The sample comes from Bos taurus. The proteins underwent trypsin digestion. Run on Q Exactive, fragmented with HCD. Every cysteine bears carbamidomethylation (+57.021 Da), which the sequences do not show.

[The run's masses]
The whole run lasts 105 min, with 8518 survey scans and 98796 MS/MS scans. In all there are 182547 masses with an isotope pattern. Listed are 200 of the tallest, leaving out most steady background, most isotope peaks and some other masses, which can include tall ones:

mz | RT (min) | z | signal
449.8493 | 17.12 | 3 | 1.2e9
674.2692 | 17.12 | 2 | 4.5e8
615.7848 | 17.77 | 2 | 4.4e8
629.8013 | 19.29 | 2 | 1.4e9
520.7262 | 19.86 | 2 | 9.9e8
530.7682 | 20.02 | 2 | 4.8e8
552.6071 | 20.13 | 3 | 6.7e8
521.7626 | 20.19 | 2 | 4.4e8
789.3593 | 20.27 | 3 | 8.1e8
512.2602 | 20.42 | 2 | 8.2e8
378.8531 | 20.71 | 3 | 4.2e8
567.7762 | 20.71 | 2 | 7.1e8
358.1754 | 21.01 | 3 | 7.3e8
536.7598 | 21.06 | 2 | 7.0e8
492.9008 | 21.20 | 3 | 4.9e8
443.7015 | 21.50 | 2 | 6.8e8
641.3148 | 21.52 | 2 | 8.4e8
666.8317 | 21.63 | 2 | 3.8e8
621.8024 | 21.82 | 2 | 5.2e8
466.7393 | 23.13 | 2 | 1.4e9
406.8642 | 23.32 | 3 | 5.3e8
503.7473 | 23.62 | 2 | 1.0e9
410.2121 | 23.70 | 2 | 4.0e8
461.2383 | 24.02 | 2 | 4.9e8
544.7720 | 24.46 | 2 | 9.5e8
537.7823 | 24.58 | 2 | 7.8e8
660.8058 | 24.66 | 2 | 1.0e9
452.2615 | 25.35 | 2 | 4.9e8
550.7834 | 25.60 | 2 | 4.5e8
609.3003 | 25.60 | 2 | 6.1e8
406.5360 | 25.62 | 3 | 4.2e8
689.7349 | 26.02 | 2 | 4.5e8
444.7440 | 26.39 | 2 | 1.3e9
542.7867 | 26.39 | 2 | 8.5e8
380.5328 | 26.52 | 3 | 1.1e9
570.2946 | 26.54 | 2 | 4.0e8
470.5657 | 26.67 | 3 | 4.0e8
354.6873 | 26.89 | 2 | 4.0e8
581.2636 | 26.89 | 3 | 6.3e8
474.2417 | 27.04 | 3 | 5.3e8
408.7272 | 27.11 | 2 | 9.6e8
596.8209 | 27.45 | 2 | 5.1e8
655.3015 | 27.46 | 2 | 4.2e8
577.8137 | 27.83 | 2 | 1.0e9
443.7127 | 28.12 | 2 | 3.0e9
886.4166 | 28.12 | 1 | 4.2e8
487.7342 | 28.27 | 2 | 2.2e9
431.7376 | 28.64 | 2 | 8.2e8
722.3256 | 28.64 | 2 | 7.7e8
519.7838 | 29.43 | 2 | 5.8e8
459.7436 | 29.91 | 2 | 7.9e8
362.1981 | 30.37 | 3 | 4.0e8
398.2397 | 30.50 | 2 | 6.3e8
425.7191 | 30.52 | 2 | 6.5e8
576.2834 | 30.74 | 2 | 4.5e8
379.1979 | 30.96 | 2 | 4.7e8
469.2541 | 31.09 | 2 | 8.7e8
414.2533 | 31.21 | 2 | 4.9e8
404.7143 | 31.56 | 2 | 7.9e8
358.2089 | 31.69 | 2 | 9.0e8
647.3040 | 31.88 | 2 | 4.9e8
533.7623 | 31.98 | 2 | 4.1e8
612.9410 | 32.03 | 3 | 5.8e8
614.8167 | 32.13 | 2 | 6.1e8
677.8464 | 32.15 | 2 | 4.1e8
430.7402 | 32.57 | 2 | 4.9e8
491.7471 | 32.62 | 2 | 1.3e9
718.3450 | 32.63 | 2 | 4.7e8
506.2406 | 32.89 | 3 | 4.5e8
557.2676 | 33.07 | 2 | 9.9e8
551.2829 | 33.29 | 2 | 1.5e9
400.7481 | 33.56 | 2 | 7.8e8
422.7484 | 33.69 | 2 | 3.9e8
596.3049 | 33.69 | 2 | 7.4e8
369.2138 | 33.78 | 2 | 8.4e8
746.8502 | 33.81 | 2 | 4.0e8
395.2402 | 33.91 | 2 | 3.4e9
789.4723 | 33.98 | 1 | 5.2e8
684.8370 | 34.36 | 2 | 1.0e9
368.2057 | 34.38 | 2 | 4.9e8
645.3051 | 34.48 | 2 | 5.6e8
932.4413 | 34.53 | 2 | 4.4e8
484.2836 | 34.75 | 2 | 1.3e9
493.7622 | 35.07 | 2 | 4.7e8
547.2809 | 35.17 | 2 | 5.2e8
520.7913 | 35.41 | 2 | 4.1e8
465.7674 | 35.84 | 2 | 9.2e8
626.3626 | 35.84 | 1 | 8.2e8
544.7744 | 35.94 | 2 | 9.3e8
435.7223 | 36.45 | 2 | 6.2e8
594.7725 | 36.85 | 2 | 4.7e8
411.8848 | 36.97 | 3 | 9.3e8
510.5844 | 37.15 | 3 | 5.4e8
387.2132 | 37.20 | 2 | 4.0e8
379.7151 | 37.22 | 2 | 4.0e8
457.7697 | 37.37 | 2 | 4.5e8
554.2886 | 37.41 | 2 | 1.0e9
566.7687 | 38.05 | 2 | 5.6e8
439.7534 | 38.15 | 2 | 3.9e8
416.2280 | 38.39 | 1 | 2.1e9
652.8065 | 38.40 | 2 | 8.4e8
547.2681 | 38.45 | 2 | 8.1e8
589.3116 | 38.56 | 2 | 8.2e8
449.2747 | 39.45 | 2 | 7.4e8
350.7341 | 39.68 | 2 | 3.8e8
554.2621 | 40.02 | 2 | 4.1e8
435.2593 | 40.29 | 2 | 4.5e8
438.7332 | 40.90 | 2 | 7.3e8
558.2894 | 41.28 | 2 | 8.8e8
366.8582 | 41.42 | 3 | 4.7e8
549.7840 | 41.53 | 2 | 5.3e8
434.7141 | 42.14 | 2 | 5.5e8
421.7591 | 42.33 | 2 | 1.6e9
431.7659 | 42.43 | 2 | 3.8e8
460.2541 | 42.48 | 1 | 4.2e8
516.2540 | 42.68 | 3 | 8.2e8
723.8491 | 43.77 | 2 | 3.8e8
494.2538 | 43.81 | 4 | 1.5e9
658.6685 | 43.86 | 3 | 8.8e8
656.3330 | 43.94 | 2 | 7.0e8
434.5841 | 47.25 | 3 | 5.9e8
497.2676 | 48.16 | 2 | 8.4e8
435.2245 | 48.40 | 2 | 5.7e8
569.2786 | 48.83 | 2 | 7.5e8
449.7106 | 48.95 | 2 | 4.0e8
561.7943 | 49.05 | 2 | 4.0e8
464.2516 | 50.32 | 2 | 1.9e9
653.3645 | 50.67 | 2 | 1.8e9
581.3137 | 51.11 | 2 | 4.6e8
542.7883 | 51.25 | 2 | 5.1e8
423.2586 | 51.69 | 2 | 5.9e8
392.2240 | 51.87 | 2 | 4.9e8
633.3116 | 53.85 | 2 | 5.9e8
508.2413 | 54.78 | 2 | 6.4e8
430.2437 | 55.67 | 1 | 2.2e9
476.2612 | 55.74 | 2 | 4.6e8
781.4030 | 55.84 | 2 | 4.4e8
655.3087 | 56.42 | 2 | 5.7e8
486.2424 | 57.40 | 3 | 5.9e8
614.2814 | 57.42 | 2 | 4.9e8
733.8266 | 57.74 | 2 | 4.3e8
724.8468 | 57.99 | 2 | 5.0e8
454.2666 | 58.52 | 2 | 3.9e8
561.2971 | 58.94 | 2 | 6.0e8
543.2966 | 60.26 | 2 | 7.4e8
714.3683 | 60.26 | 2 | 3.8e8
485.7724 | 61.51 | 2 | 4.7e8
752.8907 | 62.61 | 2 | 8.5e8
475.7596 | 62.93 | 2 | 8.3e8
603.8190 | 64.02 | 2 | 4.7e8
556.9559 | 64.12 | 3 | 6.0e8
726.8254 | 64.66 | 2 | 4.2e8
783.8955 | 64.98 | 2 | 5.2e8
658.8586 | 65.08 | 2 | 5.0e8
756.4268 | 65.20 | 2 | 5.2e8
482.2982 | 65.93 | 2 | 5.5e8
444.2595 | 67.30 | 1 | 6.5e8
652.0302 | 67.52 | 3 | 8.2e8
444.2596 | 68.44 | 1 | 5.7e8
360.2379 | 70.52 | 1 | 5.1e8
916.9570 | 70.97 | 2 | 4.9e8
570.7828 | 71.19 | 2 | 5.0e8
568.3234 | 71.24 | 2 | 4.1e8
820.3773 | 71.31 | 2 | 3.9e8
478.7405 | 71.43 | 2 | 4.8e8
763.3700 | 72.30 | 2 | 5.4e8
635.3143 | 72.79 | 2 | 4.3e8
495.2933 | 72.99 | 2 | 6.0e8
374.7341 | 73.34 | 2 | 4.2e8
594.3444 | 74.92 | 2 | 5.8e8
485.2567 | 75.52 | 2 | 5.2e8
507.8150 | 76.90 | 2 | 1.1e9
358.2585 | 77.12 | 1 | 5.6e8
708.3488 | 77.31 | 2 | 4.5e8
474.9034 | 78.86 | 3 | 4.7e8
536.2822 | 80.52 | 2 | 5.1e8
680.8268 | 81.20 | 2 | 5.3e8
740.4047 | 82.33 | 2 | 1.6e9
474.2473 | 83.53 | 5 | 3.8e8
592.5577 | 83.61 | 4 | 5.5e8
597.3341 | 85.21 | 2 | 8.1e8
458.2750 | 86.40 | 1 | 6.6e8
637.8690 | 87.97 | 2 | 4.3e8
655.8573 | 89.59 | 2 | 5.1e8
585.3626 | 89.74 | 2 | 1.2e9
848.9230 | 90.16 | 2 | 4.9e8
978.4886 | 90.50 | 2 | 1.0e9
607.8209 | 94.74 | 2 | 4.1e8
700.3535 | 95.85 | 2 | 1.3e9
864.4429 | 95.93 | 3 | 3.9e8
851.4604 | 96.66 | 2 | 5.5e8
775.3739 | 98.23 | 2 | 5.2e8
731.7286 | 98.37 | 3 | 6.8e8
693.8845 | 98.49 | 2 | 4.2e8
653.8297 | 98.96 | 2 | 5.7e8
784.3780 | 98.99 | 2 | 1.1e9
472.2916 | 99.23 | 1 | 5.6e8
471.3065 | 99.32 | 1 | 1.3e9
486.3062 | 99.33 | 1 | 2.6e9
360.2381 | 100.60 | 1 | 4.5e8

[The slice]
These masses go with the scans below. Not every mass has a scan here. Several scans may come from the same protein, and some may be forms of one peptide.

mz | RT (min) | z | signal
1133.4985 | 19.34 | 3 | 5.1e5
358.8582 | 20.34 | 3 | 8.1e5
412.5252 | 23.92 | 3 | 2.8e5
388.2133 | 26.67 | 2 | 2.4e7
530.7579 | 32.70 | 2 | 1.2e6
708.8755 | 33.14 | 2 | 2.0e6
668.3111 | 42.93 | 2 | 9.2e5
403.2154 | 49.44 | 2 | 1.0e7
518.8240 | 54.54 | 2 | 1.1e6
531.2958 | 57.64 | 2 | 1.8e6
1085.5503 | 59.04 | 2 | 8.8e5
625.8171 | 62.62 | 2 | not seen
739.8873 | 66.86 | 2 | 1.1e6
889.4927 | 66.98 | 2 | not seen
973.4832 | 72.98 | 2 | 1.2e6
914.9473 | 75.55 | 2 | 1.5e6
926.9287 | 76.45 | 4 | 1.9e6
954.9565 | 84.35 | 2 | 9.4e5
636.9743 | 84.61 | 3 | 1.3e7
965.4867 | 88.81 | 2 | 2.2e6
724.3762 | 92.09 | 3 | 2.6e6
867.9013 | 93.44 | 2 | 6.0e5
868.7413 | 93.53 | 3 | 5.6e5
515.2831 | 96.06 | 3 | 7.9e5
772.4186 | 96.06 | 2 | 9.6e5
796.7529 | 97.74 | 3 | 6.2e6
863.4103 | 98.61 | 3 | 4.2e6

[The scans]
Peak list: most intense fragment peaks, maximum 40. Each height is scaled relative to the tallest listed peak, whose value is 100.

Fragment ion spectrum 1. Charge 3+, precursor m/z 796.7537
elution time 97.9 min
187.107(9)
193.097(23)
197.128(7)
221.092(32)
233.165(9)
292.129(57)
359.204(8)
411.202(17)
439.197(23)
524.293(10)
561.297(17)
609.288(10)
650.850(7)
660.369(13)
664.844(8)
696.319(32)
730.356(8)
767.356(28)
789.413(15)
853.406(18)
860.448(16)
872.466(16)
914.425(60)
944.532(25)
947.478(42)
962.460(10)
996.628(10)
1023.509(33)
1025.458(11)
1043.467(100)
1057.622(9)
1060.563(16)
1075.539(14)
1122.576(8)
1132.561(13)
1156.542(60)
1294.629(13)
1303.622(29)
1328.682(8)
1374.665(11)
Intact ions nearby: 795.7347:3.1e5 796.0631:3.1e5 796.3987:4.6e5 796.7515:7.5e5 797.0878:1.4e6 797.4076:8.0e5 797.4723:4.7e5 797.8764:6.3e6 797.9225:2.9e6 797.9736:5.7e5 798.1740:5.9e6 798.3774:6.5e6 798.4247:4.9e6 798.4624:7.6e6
Peak labels:
- y9, 947.478
- y5, 561.297
- y10, 1060.563
- y8, 860.448
- y7, 789.413
- b10, 1075.539
- b11, 1132.561
- y6, 660.369
- b9, 962.460
- b13^2, 664.844
- b13, 1328.682
Proposed sequence: GPEEEHLGILGPVISAEVGDTIR
Est. probability: 90%

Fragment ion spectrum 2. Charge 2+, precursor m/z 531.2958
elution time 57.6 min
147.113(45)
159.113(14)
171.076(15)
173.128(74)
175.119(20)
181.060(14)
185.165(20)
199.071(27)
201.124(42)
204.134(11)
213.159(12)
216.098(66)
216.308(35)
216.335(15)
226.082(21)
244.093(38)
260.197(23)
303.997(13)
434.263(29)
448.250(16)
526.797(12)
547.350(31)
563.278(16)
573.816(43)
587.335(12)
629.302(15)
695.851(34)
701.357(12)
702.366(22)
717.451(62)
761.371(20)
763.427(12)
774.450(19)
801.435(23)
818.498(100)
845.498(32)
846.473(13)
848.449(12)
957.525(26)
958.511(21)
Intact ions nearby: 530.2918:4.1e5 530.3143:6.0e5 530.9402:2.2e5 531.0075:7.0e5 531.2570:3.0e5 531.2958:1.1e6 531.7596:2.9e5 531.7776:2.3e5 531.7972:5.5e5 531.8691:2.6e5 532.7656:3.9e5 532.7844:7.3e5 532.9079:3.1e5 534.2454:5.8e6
Peak labels:
- y8, 818.498
- a2, 216.098
- y7, 717.451
- y1, 147.113
- b2, 244.093
- y5, 547.350
- y4, 434.263
- y2, 260.197
- b2-H2O, 226.082
Proposed sequence: NETGLLSSIK
Est. probability: 99%

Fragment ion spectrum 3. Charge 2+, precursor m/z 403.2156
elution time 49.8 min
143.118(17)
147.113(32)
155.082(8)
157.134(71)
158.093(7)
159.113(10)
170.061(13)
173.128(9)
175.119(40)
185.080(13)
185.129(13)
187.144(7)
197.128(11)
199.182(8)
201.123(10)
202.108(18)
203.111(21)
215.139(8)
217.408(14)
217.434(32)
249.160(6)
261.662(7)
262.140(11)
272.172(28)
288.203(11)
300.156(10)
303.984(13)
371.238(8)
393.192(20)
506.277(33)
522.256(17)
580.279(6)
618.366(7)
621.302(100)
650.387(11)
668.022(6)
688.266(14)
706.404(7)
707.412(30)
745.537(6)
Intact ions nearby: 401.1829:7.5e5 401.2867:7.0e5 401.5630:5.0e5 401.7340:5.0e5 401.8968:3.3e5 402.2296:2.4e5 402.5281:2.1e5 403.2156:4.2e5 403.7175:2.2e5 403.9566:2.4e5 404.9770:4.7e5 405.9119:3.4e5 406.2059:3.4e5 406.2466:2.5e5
Peak labels: no ion series assigned
Proposed sequence: none found

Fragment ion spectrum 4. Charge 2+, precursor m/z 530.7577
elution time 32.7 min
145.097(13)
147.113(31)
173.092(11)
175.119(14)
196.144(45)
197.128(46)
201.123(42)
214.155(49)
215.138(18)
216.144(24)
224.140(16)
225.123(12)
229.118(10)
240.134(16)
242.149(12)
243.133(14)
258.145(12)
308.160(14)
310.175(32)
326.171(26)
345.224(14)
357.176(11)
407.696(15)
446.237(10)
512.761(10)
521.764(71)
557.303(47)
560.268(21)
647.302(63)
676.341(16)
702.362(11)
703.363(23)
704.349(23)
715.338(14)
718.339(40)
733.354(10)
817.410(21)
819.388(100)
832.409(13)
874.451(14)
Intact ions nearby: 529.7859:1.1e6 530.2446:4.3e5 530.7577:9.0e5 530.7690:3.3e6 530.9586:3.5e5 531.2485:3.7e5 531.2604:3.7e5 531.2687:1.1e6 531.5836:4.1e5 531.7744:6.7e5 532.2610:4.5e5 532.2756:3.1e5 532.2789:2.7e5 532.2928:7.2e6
Peak labels:
- y5, 557.303
- a2, 201.123
- y7-H2O^2, 407.696
- y3, 345.224
- y1, 175.119
- b3, 357.176
- b2, 229.118
Proposed sequence: DIQM[Oxidation]PDGIR
Est. probability: 99%
Another precursor seems to contribute: QITASSYYK [z=2] - y1 147.113, b2 242.149, y2 310.175, y4 560.268, y5 647.302, y6 718.339, y7 819.388

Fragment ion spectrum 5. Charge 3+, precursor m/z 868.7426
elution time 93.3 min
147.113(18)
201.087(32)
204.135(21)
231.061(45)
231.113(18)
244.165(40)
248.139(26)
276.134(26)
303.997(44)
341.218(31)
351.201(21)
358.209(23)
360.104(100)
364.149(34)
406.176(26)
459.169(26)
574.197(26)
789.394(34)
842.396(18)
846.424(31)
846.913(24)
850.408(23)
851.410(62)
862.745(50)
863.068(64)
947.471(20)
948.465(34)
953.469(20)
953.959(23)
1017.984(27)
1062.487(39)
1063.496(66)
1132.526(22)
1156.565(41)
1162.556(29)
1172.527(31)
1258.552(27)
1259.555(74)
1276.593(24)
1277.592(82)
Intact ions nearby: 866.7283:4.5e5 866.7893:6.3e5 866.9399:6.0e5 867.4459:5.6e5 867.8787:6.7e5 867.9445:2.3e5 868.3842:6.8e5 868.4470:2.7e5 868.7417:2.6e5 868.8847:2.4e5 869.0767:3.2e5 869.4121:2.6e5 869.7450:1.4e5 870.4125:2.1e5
Peak labels:
- precursor-NH3^3, 863.068
- precursor-H2O^3, 862.745
- y10, 1156.565
- y2, 244.165
- y15^2, 846.424
- b3-NH3, 406.176
- b2, 276.134
- a2, 248.139
- y11-NH3, 1276.593
- y3, 358.209
- y17^2, 953.469
- y1, 147.113
Proposed sequence: QFFM[Oxidation]EDVVLADHPDIFNPDNPK
Est. probability: 90%

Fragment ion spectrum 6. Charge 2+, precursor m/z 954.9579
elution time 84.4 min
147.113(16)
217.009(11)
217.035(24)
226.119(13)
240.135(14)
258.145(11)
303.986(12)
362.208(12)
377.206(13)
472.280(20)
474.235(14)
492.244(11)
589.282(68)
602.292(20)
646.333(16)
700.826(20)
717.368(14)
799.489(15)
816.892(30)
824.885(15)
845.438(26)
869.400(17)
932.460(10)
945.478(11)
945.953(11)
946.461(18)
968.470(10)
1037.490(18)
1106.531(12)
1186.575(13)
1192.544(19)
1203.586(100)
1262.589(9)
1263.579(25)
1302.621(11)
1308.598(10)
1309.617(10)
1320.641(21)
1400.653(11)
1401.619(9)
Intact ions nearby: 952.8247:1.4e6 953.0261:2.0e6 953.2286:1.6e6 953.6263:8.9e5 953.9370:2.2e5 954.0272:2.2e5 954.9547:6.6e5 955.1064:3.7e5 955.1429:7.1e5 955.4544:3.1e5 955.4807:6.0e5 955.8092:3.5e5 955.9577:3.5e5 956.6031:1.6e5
Peak labels:
- y5, 589.282
- b14^2, 816.892
- precursor-NH3^2 isotope, 946.461
- b5, 646.333
- y1, 147.113
- b6, 717.368
- y3, 377.206
- b3, 362.208
- b8, 945.478
- y2-H2O, 258.145
- precursor-NH3^2, 945.953
- y11, 1262.589
Proposed sequence: LFTFHADICTLPDTEK picked at isotope +1
Est. probability: 80%

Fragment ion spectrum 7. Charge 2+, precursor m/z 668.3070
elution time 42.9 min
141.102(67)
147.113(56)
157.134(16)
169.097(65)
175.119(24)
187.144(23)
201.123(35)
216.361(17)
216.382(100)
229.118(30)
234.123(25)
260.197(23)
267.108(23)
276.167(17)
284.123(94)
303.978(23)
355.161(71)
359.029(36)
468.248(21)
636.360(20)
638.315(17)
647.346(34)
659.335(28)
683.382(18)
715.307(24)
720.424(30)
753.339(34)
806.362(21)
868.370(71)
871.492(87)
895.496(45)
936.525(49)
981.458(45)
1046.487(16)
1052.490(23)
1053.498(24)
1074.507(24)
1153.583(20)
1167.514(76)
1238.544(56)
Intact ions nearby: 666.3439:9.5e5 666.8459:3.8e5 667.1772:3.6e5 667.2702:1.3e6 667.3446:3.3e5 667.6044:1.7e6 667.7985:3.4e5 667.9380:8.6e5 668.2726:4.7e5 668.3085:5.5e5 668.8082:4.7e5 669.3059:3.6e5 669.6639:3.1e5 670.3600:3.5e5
Peak labels:
- b3, 284.123
- y10, 1167.514
- y7, 868.370
- b4, 355.161
- a2, 141.102
- b2, 169.097
- y1, 147.113
- y11, 1238.544
- y8, 981.458
- internal-LD-CO, 201.123
- y6, 753.339
- internal-LD, 229.118
- y9 isotope, 1053.498
- y9, 1052.490
- b5, 468.248
- y5, 638.315
Proposed sequence: PADALDDENTFK
Est. probability: 99%

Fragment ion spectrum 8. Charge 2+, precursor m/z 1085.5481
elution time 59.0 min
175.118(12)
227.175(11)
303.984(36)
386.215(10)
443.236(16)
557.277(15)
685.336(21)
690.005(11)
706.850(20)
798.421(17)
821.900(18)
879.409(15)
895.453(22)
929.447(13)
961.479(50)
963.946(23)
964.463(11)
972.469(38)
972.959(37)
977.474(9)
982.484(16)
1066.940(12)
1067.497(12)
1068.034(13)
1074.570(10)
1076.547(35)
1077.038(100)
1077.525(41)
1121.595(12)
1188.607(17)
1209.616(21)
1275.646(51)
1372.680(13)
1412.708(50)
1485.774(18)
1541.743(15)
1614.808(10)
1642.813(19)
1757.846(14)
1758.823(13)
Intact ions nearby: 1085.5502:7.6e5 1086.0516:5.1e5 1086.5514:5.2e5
Peak labels:
- precursor-NH3^2, 1077.038
- y11, 1275.646
- y12, 1412.708
- y8, 961.479
- y17^2, 972.469
- precursor-H2O^2, 1076.547
- y17-NH3^2, 963.946
- b8, 895.453
- b11, 1209.616
- y6, 685.336
- y12^2, 706.850
- y14, 1642.813
- b13, 1485.774
- y14^2, 821.900
- y10, 1188.607
- y7, 798.421
- y4, 443.236
- b9, 982.484
- y5, 557.277
- y13, 1541.743
- y15^2, 879.409
- y15, 1757.846
- b12, 1372.680
- y1, 175.118
- b2, 227.175
- b9-H2O, 964.463
- y9, 1074.570
- y3, 386.215
Proposed sequence: LISVDTEHSNIYLQNGPNR
Est. probability: 99%

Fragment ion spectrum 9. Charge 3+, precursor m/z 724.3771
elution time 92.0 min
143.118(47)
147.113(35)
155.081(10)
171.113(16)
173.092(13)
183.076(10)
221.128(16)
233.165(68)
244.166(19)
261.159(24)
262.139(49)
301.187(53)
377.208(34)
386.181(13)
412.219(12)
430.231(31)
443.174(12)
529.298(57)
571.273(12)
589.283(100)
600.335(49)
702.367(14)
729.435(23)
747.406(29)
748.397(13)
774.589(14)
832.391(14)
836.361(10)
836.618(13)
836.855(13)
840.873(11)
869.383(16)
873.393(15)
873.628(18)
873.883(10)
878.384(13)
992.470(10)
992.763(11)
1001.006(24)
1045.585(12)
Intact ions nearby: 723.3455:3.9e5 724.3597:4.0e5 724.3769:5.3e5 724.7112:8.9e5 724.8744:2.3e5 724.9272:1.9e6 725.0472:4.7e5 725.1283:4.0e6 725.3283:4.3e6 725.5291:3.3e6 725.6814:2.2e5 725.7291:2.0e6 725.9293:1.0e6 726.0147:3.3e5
Peak labels:
- a2, 143.118
- y1, 147.113
- y17^2, 1001.006
- y6, 729.435
- b2, 171.113
Proposed sequence: AVDDLNLHSYSNLPIWVSK
Est. probability: 60%

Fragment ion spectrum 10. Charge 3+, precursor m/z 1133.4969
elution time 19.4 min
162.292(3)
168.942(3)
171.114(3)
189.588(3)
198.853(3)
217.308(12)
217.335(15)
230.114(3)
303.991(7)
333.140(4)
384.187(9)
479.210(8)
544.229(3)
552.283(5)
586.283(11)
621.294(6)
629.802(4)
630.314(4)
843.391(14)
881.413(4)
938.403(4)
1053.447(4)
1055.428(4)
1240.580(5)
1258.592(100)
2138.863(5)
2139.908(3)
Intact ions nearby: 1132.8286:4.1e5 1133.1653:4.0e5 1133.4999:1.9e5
Peak labels: no ion series assigned
Proposed sequence: no reliable match

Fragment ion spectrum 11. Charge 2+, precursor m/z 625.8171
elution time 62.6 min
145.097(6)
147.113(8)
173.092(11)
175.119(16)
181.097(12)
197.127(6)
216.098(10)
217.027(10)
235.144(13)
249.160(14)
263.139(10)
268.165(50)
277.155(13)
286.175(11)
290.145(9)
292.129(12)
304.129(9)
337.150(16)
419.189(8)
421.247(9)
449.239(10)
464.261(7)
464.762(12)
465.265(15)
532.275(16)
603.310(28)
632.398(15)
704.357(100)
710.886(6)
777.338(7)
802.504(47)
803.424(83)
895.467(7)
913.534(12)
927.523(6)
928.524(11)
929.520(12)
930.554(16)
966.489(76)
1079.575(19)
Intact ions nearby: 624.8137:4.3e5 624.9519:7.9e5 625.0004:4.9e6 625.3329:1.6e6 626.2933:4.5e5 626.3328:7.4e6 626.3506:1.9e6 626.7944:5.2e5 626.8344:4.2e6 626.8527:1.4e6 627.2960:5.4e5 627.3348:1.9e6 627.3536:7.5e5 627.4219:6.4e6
Peak labels: no ion series assigned
Proposed sequence: no confident match

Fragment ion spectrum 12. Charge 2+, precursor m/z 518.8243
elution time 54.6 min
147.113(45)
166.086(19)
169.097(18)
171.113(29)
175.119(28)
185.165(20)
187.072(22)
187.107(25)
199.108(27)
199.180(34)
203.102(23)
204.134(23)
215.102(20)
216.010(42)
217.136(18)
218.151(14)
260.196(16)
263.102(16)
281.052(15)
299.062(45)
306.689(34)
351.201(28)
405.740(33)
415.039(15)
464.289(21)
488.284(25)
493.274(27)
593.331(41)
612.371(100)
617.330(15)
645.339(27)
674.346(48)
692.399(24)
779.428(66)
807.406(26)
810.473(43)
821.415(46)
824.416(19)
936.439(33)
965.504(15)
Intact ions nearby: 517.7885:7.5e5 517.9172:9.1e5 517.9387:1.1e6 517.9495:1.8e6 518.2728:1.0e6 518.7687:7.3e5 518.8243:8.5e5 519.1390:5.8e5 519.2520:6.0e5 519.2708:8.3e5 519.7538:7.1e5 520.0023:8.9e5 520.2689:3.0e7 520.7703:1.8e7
Peak labels:
- y6, 612.371
- y1, 147.113
- y8, 810.473
- y6^2, 306.689
- a2, 199.180
- y8^2, 405.740
- y2, 260.196
Proposed sequence: ILPTPPASIK
Est. probability: 90%
Another precursor seems to contribute: AGESVELFGK [z=2] - y2 204.134, y3 351.201, y4 464.289, y5 593.331, y6 692.399, y7 779.428

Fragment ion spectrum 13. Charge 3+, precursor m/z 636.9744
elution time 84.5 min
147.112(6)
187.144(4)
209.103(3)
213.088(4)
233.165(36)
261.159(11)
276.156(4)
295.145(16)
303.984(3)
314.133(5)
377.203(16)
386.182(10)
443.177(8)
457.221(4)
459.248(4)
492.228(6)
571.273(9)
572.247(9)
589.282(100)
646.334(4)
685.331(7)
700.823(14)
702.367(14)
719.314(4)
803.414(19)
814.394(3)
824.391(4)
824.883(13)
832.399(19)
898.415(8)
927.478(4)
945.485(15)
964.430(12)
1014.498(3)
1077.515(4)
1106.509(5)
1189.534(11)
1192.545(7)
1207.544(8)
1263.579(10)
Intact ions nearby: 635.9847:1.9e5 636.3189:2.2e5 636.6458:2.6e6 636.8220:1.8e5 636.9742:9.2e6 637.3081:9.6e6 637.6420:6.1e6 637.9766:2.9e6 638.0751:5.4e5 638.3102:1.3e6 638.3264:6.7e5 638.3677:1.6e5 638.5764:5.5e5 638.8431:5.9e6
Peak labels:
- y5, 589.282
- a2, 233.165
- y7, 803.414
- b7, 832.399
- y3, 377.203
- y5^2, 295.145
- b8, 945.485
- y6, 702.367
- b2, 261.159
- internal-TFH, 386.182
- y5-H2O, 571.273
- internal-PDTE, 443.177
- y4, 492.228
- y1, 147.112
- internal-PDT, 314.133
- internal-PD, 213.088
- b5, 646.334
- y2, 276.156
- b8-H2O, 927.478
- y14^2, 824.391
- internal-TFHA, 457.221
- b7-H2O, 814.394
- internal-HA, 209.103
Proposed sequence: LFTFHADICTLPDTEK picked at isotope +1
Est. probability: 90%

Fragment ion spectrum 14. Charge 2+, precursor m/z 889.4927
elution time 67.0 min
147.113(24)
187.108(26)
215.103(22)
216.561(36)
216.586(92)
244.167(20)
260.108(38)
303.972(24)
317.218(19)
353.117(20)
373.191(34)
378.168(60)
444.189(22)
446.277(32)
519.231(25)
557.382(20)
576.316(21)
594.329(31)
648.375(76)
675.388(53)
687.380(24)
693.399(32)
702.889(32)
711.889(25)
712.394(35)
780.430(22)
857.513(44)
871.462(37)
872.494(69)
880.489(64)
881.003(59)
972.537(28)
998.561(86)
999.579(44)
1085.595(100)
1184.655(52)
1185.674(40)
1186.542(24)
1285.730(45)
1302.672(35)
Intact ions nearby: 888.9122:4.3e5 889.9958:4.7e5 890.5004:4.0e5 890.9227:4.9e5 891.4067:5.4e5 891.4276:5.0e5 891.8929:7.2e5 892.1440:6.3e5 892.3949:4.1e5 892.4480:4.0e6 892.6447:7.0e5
Peak labels:
- y11, 1085.595
- y10, 998.561
- precursor-H2O^2, 880.489
- precursor-NH3^2, 881.003
- b6-H2O, 675.388
- y12, 1184.655
- y13, 1285.730
- y14^2 isotope, 712.394
- b13-H2O, 1302.672
- b6, 693.399
- y14-H2O^2, 702.889
- b5, 594.329
- y14^2, 711.889
- b7, 780.430
- b5-H2O, 576.316
- y5, 557.382
Proposed sequence: LLEHTVSPSAADVLVAR
Est. probability: 90%

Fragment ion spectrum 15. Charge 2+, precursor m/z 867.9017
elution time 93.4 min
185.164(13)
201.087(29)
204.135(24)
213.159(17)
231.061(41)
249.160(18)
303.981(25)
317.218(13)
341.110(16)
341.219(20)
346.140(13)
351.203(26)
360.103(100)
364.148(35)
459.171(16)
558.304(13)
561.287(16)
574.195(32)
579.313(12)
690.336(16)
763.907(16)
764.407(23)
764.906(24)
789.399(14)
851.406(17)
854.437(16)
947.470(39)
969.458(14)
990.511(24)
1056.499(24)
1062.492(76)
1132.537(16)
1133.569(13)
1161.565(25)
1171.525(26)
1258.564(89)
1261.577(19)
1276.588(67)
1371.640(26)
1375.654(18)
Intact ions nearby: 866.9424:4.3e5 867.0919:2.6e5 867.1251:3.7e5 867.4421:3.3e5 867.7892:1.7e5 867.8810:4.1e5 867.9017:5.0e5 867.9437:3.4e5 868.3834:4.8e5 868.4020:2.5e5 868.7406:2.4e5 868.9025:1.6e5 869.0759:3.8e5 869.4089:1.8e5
Peak labels:
- y11, 1258.564
- b3, 364.148
- b2, 201.087
- y3, 351.203
- y12, 1371.640
- y10, 1171.525
- y2, 204.135
- y9, 1056.499
- y7, 854.437
- y6-NH3, 690.336
- y8, 969.458
- b3-H2O, 346.140
- y5, 579.313
Proposed sequence: EAYLSDSDFQDIFGK
Est. probability: 90%

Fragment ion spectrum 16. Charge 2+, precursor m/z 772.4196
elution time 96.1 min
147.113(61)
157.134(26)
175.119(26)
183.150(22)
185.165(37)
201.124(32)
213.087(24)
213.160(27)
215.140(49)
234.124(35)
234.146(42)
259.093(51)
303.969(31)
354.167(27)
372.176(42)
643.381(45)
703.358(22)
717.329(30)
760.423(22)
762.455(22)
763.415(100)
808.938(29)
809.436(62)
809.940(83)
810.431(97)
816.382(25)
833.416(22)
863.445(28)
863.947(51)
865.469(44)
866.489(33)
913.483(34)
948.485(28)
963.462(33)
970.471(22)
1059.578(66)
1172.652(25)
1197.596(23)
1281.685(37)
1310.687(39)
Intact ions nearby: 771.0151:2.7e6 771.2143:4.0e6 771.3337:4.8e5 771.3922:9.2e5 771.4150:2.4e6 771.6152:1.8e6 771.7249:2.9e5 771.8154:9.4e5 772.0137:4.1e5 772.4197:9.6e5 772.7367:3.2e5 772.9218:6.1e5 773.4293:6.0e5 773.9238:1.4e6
Peak labels:
- precursor-H2O^2, 763.415
- y9, 1059.578
- y1, 147.113
- b2, 259.093
- y11^2, 643.381
- b3, 372.176
- y2, 234.146
- b11, 1310.687
- b3-H2O, 354.167
- y10, 1172.652
- b10, 1197.596
- y6, 760.423
Proposed sequence: EELIDAIRQELSK
Est. probability: 99%

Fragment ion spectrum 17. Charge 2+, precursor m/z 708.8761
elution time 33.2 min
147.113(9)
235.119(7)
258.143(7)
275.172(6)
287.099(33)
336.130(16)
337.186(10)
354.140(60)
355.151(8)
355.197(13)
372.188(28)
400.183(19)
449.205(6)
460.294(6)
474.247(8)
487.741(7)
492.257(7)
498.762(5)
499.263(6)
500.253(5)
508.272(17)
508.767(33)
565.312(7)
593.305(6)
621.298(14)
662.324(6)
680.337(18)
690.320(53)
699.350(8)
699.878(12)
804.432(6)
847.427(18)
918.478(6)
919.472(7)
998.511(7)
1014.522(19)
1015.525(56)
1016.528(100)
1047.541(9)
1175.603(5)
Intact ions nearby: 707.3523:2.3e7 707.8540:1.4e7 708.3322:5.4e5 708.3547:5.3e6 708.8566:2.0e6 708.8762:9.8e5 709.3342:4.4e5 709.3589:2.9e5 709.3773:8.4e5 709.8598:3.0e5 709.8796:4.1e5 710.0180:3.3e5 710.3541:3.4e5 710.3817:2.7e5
Peak labels:
- y9-NH3^2, 372.188
- y10, 847.427
- precursor-H2O^2, 699.878
- y1, 147.113
- y12, 1047.541
- y3-NH3, 258.143
- y3, 275.172
- y13, 1175.603
Proposed sequence: QLQSISQAAASGGAK
Est. probability: 90%

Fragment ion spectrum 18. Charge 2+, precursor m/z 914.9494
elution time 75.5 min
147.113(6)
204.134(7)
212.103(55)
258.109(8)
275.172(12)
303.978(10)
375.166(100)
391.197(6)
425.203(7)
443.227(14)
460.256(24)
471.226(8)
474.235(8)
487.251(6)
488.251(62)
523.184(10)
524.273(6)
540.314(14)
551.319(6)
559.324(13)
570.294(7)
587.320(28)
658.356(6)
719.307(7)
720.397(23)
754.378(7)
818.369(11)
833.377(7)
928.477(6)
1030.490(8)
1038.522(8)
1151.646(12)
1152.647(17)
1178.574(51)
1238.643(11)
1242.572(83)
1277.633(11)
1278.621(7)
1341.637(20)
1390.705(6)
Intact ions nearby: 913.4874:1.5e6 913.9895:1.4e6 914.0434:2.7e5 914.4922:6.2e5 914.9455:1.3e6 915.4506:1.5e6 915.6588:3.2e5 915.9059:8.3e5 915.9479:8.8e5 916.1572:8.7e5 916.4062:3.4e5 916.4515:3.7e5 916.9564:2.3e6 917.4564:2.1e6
Peak labels:
- b3, 375.166
- y10, 1242.572
- b4, 488.251
- b2, 212.103
- y10-CH4SO, 1178.574
- b5, 587.320
- a4, 460.256
- y6, 720.397
- y11, 1341.637
- a5, 559.324
- internal-PDYM[Oxidation], 523.184
- y8, 1030.490
- b4-NH3, 471.226
- y3, 425.203
- internal-PDYM[Oxidation]PV, 719.307
- b5-NH3, 570.294
- y1, 147.113
- internal-NYI, 391.197
- y4, 524.273
Proposed sequence: PNYIVPDYM[Oxidation]PVVYDK
Est. probability: 98%

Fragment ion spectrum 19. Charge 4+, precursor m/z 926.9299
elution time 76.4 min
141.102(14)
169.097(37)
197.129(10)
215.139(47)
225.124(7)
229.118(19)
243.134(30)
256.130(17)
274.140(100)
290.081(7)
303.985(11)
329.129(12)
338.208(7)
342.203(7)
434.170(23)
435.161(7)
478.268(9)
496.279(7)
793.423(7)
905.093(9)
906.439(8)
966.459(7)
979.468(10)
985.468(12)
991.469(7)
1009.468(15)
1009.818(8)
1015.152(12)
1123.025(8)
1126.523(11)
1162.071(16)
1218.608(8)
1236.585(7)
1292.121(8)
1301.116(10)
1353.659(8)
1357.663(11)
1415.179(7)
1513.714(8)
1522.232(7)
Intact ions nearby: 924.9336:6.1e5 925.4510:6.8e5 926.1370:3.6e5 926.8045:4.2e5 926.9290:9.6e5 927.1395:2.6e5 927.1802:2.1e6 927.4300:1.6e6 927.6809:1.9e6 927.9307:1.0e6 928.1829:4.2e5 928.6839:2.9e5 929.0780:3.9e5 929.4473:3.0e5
Peak labels:
- y3, 274.140
- a2, 215.139
- internal-PA, 169.097
- b2, 243.134
- y4, 434.170
- internal-DI, 229.118
- y3-H2O, 256.130
- internal-PA-CO, 141.102
- internal-CPA, 329.129
- b29^3, 1015.152
- b25^2, 1357.663
- b24^2, 1301.116
- b24-H2O^2, 1292.121
- b29-NH3^2, 1513.714
- b29^2, 1522.232
- internal-EC, 290.081
- internal-DII, 342.203
- b5-H2O, 496.279
- b2-H2O, 225.124
- b28^3, 991.469
- b3-H2O, 338.208
Proposed sequence: EILGTAQSVGCN[Deamidated]VDGRHPHDIIDDINSGAVECPAS
Est. probability: 20%
Runners-up: EILGTAQ[Deamidated]SVGCNVDGRHPHDIIDDINSGAVECPAS (prob. 5%); EILGTAQSVGCNVDGR[Deamidated]HPHDIIDDINSGAVECPAS (prob. 5%)
These differ only in where the modification sits.

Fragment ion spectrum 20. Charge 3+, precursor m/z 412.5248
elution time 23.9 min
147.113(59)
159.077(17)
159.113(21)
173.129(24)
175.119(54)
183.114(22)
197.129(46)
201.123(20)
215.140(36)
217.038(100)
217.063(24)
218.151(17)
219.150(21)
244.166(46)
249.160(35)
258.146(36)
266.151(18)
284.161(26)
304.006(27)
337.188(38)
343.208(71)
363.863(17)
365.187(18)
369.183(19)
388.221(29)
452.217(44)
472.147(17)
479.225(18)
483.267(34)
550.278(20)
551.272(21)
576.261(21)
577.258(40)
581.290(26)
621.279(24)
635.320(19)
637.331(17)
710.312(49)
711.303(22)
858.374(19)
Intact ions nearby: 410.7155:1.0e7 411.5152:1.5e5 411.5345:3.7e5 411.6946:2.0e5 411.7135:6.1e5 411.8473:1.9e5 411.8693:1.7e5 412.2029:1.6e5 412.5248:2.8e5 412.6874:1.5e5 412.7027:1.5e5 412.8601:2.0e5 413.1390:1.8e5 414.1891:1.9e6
Peak labels:
- y1, 147.113
- y4, 452.217
- y4-CH4SO, 388.221
- b5, 621.279
- y2-NH3, 201.123
- y3, 365.187
- y2, 218.151
Proposed sequence: SKEEFYSM[Oxidation]AK
Est. probability: 90%

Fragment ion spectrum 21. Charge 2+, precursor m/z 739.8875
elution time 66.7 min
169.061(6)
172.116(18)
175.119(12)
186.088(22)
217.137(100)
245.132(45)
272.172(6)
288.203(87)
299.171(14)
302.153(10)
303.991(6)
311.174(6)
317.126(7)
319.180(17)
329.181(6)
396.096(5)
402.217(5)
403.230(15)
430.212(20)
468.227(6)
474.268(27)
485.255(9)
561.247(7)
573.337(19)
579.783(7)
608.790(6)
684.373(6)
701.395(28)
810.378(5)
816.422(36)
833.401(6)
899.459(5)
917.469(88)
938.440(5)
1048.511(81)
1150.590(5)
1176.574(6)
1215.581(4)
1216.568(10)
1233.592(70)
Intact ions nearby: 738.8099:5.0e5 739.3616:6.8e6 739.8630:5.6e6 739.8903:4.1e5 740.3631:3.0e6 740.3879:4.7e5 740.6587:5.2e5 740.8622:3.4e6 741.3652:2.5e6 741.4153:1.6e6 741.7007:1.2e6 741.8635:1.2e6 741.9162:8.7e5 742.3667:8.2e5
Peak labels:
- b3-H2O, 311.174
- b3, 329.181
- y9, 1150.590
- y7, 938.440
- y6, 810.378
Proposed sequence: VTQVIQNFCLEK
Est. probability: 90%
Another precursor seems to contribute: MLGQMTDQVADLR [z=2] - y1 175.119, b2 245.132, y2 288.203, b3 302.153, y3 403.230, b4 430.212, y4 474.268, y5 573.337, y6 701.395, y7 816.422, y8 917.469, y9 1048.511, y10 1176.574, y11 1233.592

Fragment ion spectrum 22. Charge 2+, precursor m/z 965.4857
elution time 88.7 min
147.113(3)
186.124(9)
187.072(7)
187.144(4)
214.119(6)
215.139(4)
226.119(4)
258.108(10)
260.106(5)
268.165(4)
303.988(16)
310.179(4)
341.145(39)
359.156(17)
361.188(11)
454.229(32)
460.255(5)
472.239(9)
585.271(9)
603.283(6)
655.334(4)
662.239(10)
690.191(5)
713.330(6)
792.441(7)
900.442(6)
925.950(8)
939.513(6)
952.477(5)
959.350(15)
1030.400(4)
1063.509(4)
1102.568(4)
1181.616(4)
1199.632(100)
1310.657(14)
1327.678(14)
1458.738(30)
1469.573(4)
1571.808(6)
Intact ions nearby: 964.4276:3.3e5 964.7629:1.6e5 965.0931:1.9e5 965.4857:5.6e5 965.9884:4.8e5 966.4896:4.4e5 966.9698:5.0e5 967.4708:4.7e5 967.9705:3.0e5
Peak labels:
- y11, 1199.632
- b4-H2O, 341.145
- b5-H2O, 454.229
- y13, 1458.738
- b4, 359.156
- y12-NH3, 1310.657
- y12, 1327.678
- b3, 258.108
- b5, 472.239
- b6-H2O, 585.271
- b2, 187.072
- y8, 792.441
- b6, 603.283
- y9, 939.513
- b7-H2O, 713.330
- y14, 1571.808
- internal-MQ, 260.106
- internal-QP, 226.119
- y11-H2O, 1181.616
- y12-H2O^2, 655.334
- y10, 1102.568
- internal-TI-CO, 187.144
- internal-TI, 215.139
- y1, 147.113
Proposed sequence: DAATIMQPYFTSSGLVTK
Est. probability: 99%

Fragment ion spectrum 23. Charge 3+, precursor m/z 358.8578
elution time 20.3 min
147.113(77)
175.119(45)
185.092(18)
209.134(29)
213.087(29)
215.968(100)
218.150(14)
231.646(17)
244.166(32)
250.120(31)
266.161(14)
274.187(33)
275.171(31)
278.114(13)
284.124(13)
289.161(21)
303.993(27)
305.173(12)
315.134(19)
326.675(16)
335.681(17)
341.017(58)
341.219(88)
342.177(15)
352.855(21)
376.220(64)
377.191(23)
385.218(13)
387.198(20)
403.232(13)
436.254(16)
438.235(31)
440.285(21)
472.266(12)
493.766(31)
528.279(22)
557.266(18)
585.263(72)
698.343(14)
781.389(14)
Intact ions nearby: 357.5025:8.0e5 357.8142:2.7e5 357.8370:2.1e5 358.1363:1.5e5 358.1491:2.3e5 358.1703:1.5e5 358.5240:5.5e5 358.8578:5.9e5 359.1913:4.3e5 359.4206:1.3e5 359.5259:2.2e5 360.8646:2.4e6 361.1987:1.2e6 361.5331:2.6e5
Peak labels:
- y1, 147.113
- b5, 585.263
- y4, 376.220
- y9^2, 493.766
- y3, 275.171
- a5, 557.266
- y8^2, 436.254
- y2, 218.150
- b7-H2O, 781.389
- b6, 698.343
Proposed sequence: SDRPELTGAK picked at isotope +1
Est. probability: 90%

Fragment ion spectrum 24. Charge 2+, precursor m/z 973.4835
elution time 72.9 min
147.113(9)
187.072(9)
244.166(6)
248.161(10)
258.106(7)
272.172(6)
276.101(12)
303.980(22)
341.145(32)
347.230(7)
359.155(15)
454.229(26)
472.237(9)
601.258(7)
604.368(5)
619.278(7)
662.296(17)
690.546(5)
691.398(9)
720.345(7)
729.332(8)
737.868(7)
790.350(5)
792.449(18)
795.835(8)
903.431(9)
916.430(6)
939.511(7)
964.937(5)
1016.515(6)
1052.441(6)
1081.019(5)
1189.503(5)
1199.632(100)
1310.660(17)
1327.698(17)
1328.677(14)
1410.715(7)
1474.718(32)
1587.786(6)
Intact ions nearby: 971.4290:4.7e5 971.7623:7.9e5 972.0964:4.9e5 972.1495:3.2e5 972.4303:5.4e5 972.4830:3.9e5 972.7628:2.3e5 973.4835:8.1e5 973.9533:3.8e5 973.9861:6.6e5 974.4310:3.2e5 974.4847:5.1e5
Compared with scan 22, this peptide measures about 16.00 Da heavier. The peaks in common include scan 22's b3, b4, b5, y1, y8, y9, y11 and y12. Shifted by that mass: that scan's b6 to 619.278, y13 to 1474.718, y14 to 1587.786.
Peak labels:
- y11, 1199.632
- y13, 1474.718
- b4-H2O, 341.145
- b5-H2O, 454.229
- y8, 792.449
- y12, 1327.698
- y12-NH3, 1310.660
- b4, 359.155
- internal-M[Oxidation]Q, 276.101
- y2, 248.161
- b5, 472.237
- y7, 691.398
- y1, 147.113
- b2, 187.072
- b7-H2O, 729.332
- y13^2, 737.868
- y9, 939.511
- y3, 347.230
- b6-H2O, 601.258
- b6, 619.278
- b3, 258.106
- y14, 1587.786
- y6, 604.368
Proposed sequence: DAATIM[Oxidation]QPYFTSSGLVTK
Est. probability: 99%

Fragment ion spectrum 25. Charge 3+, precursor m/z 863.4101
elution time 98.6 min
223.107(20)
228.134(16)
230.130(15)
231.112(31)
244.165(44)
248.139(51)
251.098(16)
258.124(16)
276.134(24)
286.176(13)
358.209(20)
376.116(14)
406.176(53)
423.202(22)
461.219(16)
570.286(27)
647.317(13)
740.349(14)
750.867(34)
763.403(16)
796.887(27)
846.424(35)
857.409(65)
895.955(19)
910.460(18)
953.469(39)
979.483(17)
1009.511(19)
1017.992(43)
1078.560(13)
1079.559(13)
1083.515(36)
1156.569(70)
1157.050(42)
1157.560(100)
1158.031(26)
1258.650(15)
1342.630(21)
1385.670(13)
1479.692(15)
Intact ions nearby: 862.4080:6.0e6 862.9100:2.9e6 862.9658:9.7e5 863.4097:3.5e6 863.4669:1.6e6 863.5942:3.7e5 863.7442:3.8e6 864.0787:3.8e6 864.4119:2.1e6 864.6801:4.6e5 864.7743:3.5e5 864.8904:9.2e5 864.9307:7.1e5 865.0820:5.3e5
Compared with scan 5, this peptide measures about 16.00 Da lighter. Recurring here: scan 5's b2, y2, y3, y10, y15^2 and y17^2.
Peak labels:
- y20^2 isotope, 1157.560
- y10, 1156.569
- precursor-H2O^3, 857.409
- b3-NH3, 406.176
- a2, 248.139
- y2, 244.165
- y18^2, 1017.992
- y20^2, 1157.050
- y17^2, 953.469
- y19^2, 1083.515
- y15^2, 846.424
- y5, 570.286
- y14^2, 796.887
- b2, 276.134
- b3, 423.202
- y3, 358.209
- y16^2, 895.955
- b2-H2O, 258.124
- y13, 1479.692
- y13^2, 740.349
- internal-MED, 376.116
- y11^2, 647.317
Proposed sequence: QFFMEDVVLADHPDIFNPDNPK
Est. probability: 99%

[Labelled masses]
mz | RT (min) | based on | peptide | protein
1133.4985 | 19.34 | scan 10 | no label | -
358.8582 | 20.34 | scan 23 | SDRPELTGAK picked at isotope +1 | ETFA
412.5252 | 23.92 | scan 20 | SKEEFYSM[Oxidation]AK | VILL
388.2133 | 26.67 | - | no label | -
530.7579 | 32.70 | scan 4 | DIQM[Oxidation]PDGIR | DYNC1H1
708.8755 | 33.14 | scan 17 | QLQSISQAAASGGAK | DYNC1H1
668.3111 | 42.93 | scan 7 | PADALDDENTFK | MRE11
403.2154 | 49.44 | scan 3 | no label | -
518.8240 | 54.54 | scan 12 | ILPTPPASIK | PPIP5K2
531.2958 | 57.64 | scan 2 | NETGLLSSIK | CTDSPL2
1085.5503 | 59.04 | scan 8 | LISVDTEHSNIYLQNGPNR | ferroxidase (A0A3Q1NJB1)
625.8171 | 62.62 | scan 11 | no label | -
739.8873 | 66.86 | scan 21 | VTQVIQNFCLEK | MRE11
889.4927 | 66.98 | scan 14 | LLEHTVSPSAADVLVAR | ASPSCR1
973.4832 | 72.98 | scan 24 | DAATIM[Oxidation]QPYFTSSGLVTK | DYNC1H1
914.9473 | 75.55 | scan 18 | PNYIVPDYM[Oxidation]PVVYDK | DYNC1H1
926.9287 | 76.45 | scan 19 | EILGTAQSVGCN[Deamidated]VDGRHPHDIIDDINSGAVECPAS (only a guess) | RPL12, if the peptide is right
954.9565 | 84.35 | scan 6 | LFTFHADICTLPDTEK picked at isotope +1 (uncertain) | ALB, if the peptide is right
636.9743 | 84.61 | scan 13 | LFTFHADICTLPDTEK picked at isotope +1 | ALB
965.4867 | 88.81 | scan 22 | DAATIMQPYFTSSGLVTK | DYNC1H1
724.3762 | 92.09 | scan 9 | AVDDLNLHSYSNLPIWVSK (uncertain) | DYNC1H1, if the peptide is right
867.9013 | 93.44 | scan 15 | EAYLSDSDFQDIFGK | VILL
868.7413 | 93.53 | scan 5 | QFFM[Oxidation]EDVVLADHPDIFNPDNPK | MRE11
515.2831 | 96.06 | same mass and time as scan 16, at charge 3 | EELIDAIRQELSK | ENAH
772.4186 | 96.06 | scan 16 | EELIDAIRQELSK | ENAH
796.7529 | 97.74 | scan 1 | GPEEEHLGILGPVISAEVGDTIR | ferroxidase (A0A3Q1NJB1)
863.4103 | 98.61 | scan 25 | QFFMEDVVLADHPDIFNPDNPK | MRE11

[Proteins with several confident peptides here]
- Scans 1 and 8: 2 peptides of ferroxidase (CP, A0A3Q1NJB1). These scans cover residues 44-62 and 439-461 of its 1060 residues.
- Scans 4, 17, 18, 22 and 24: 4 peptides of Cytoplasmic dynein 1 heavy chain 1 (DYNC1H1, E1BDX8). These scans cover residues 2443-2460, 3143-3157, 4318-4326 and 4513-4527 of its 4671 residues. Scan 9 may belong here too.
- Scans 5, 7, 21 and 25: 3 peptides of Double-strand break repair protein (MRE11, A0AAA9TNG2). These scans cover residues 3-14 and 306-339 of its 734 residues.
- Scans 15 and 20: 2 peptides of Villin like (VILL, A0A3Q1M397). These scans cover residues 852-876 of its 889 residues.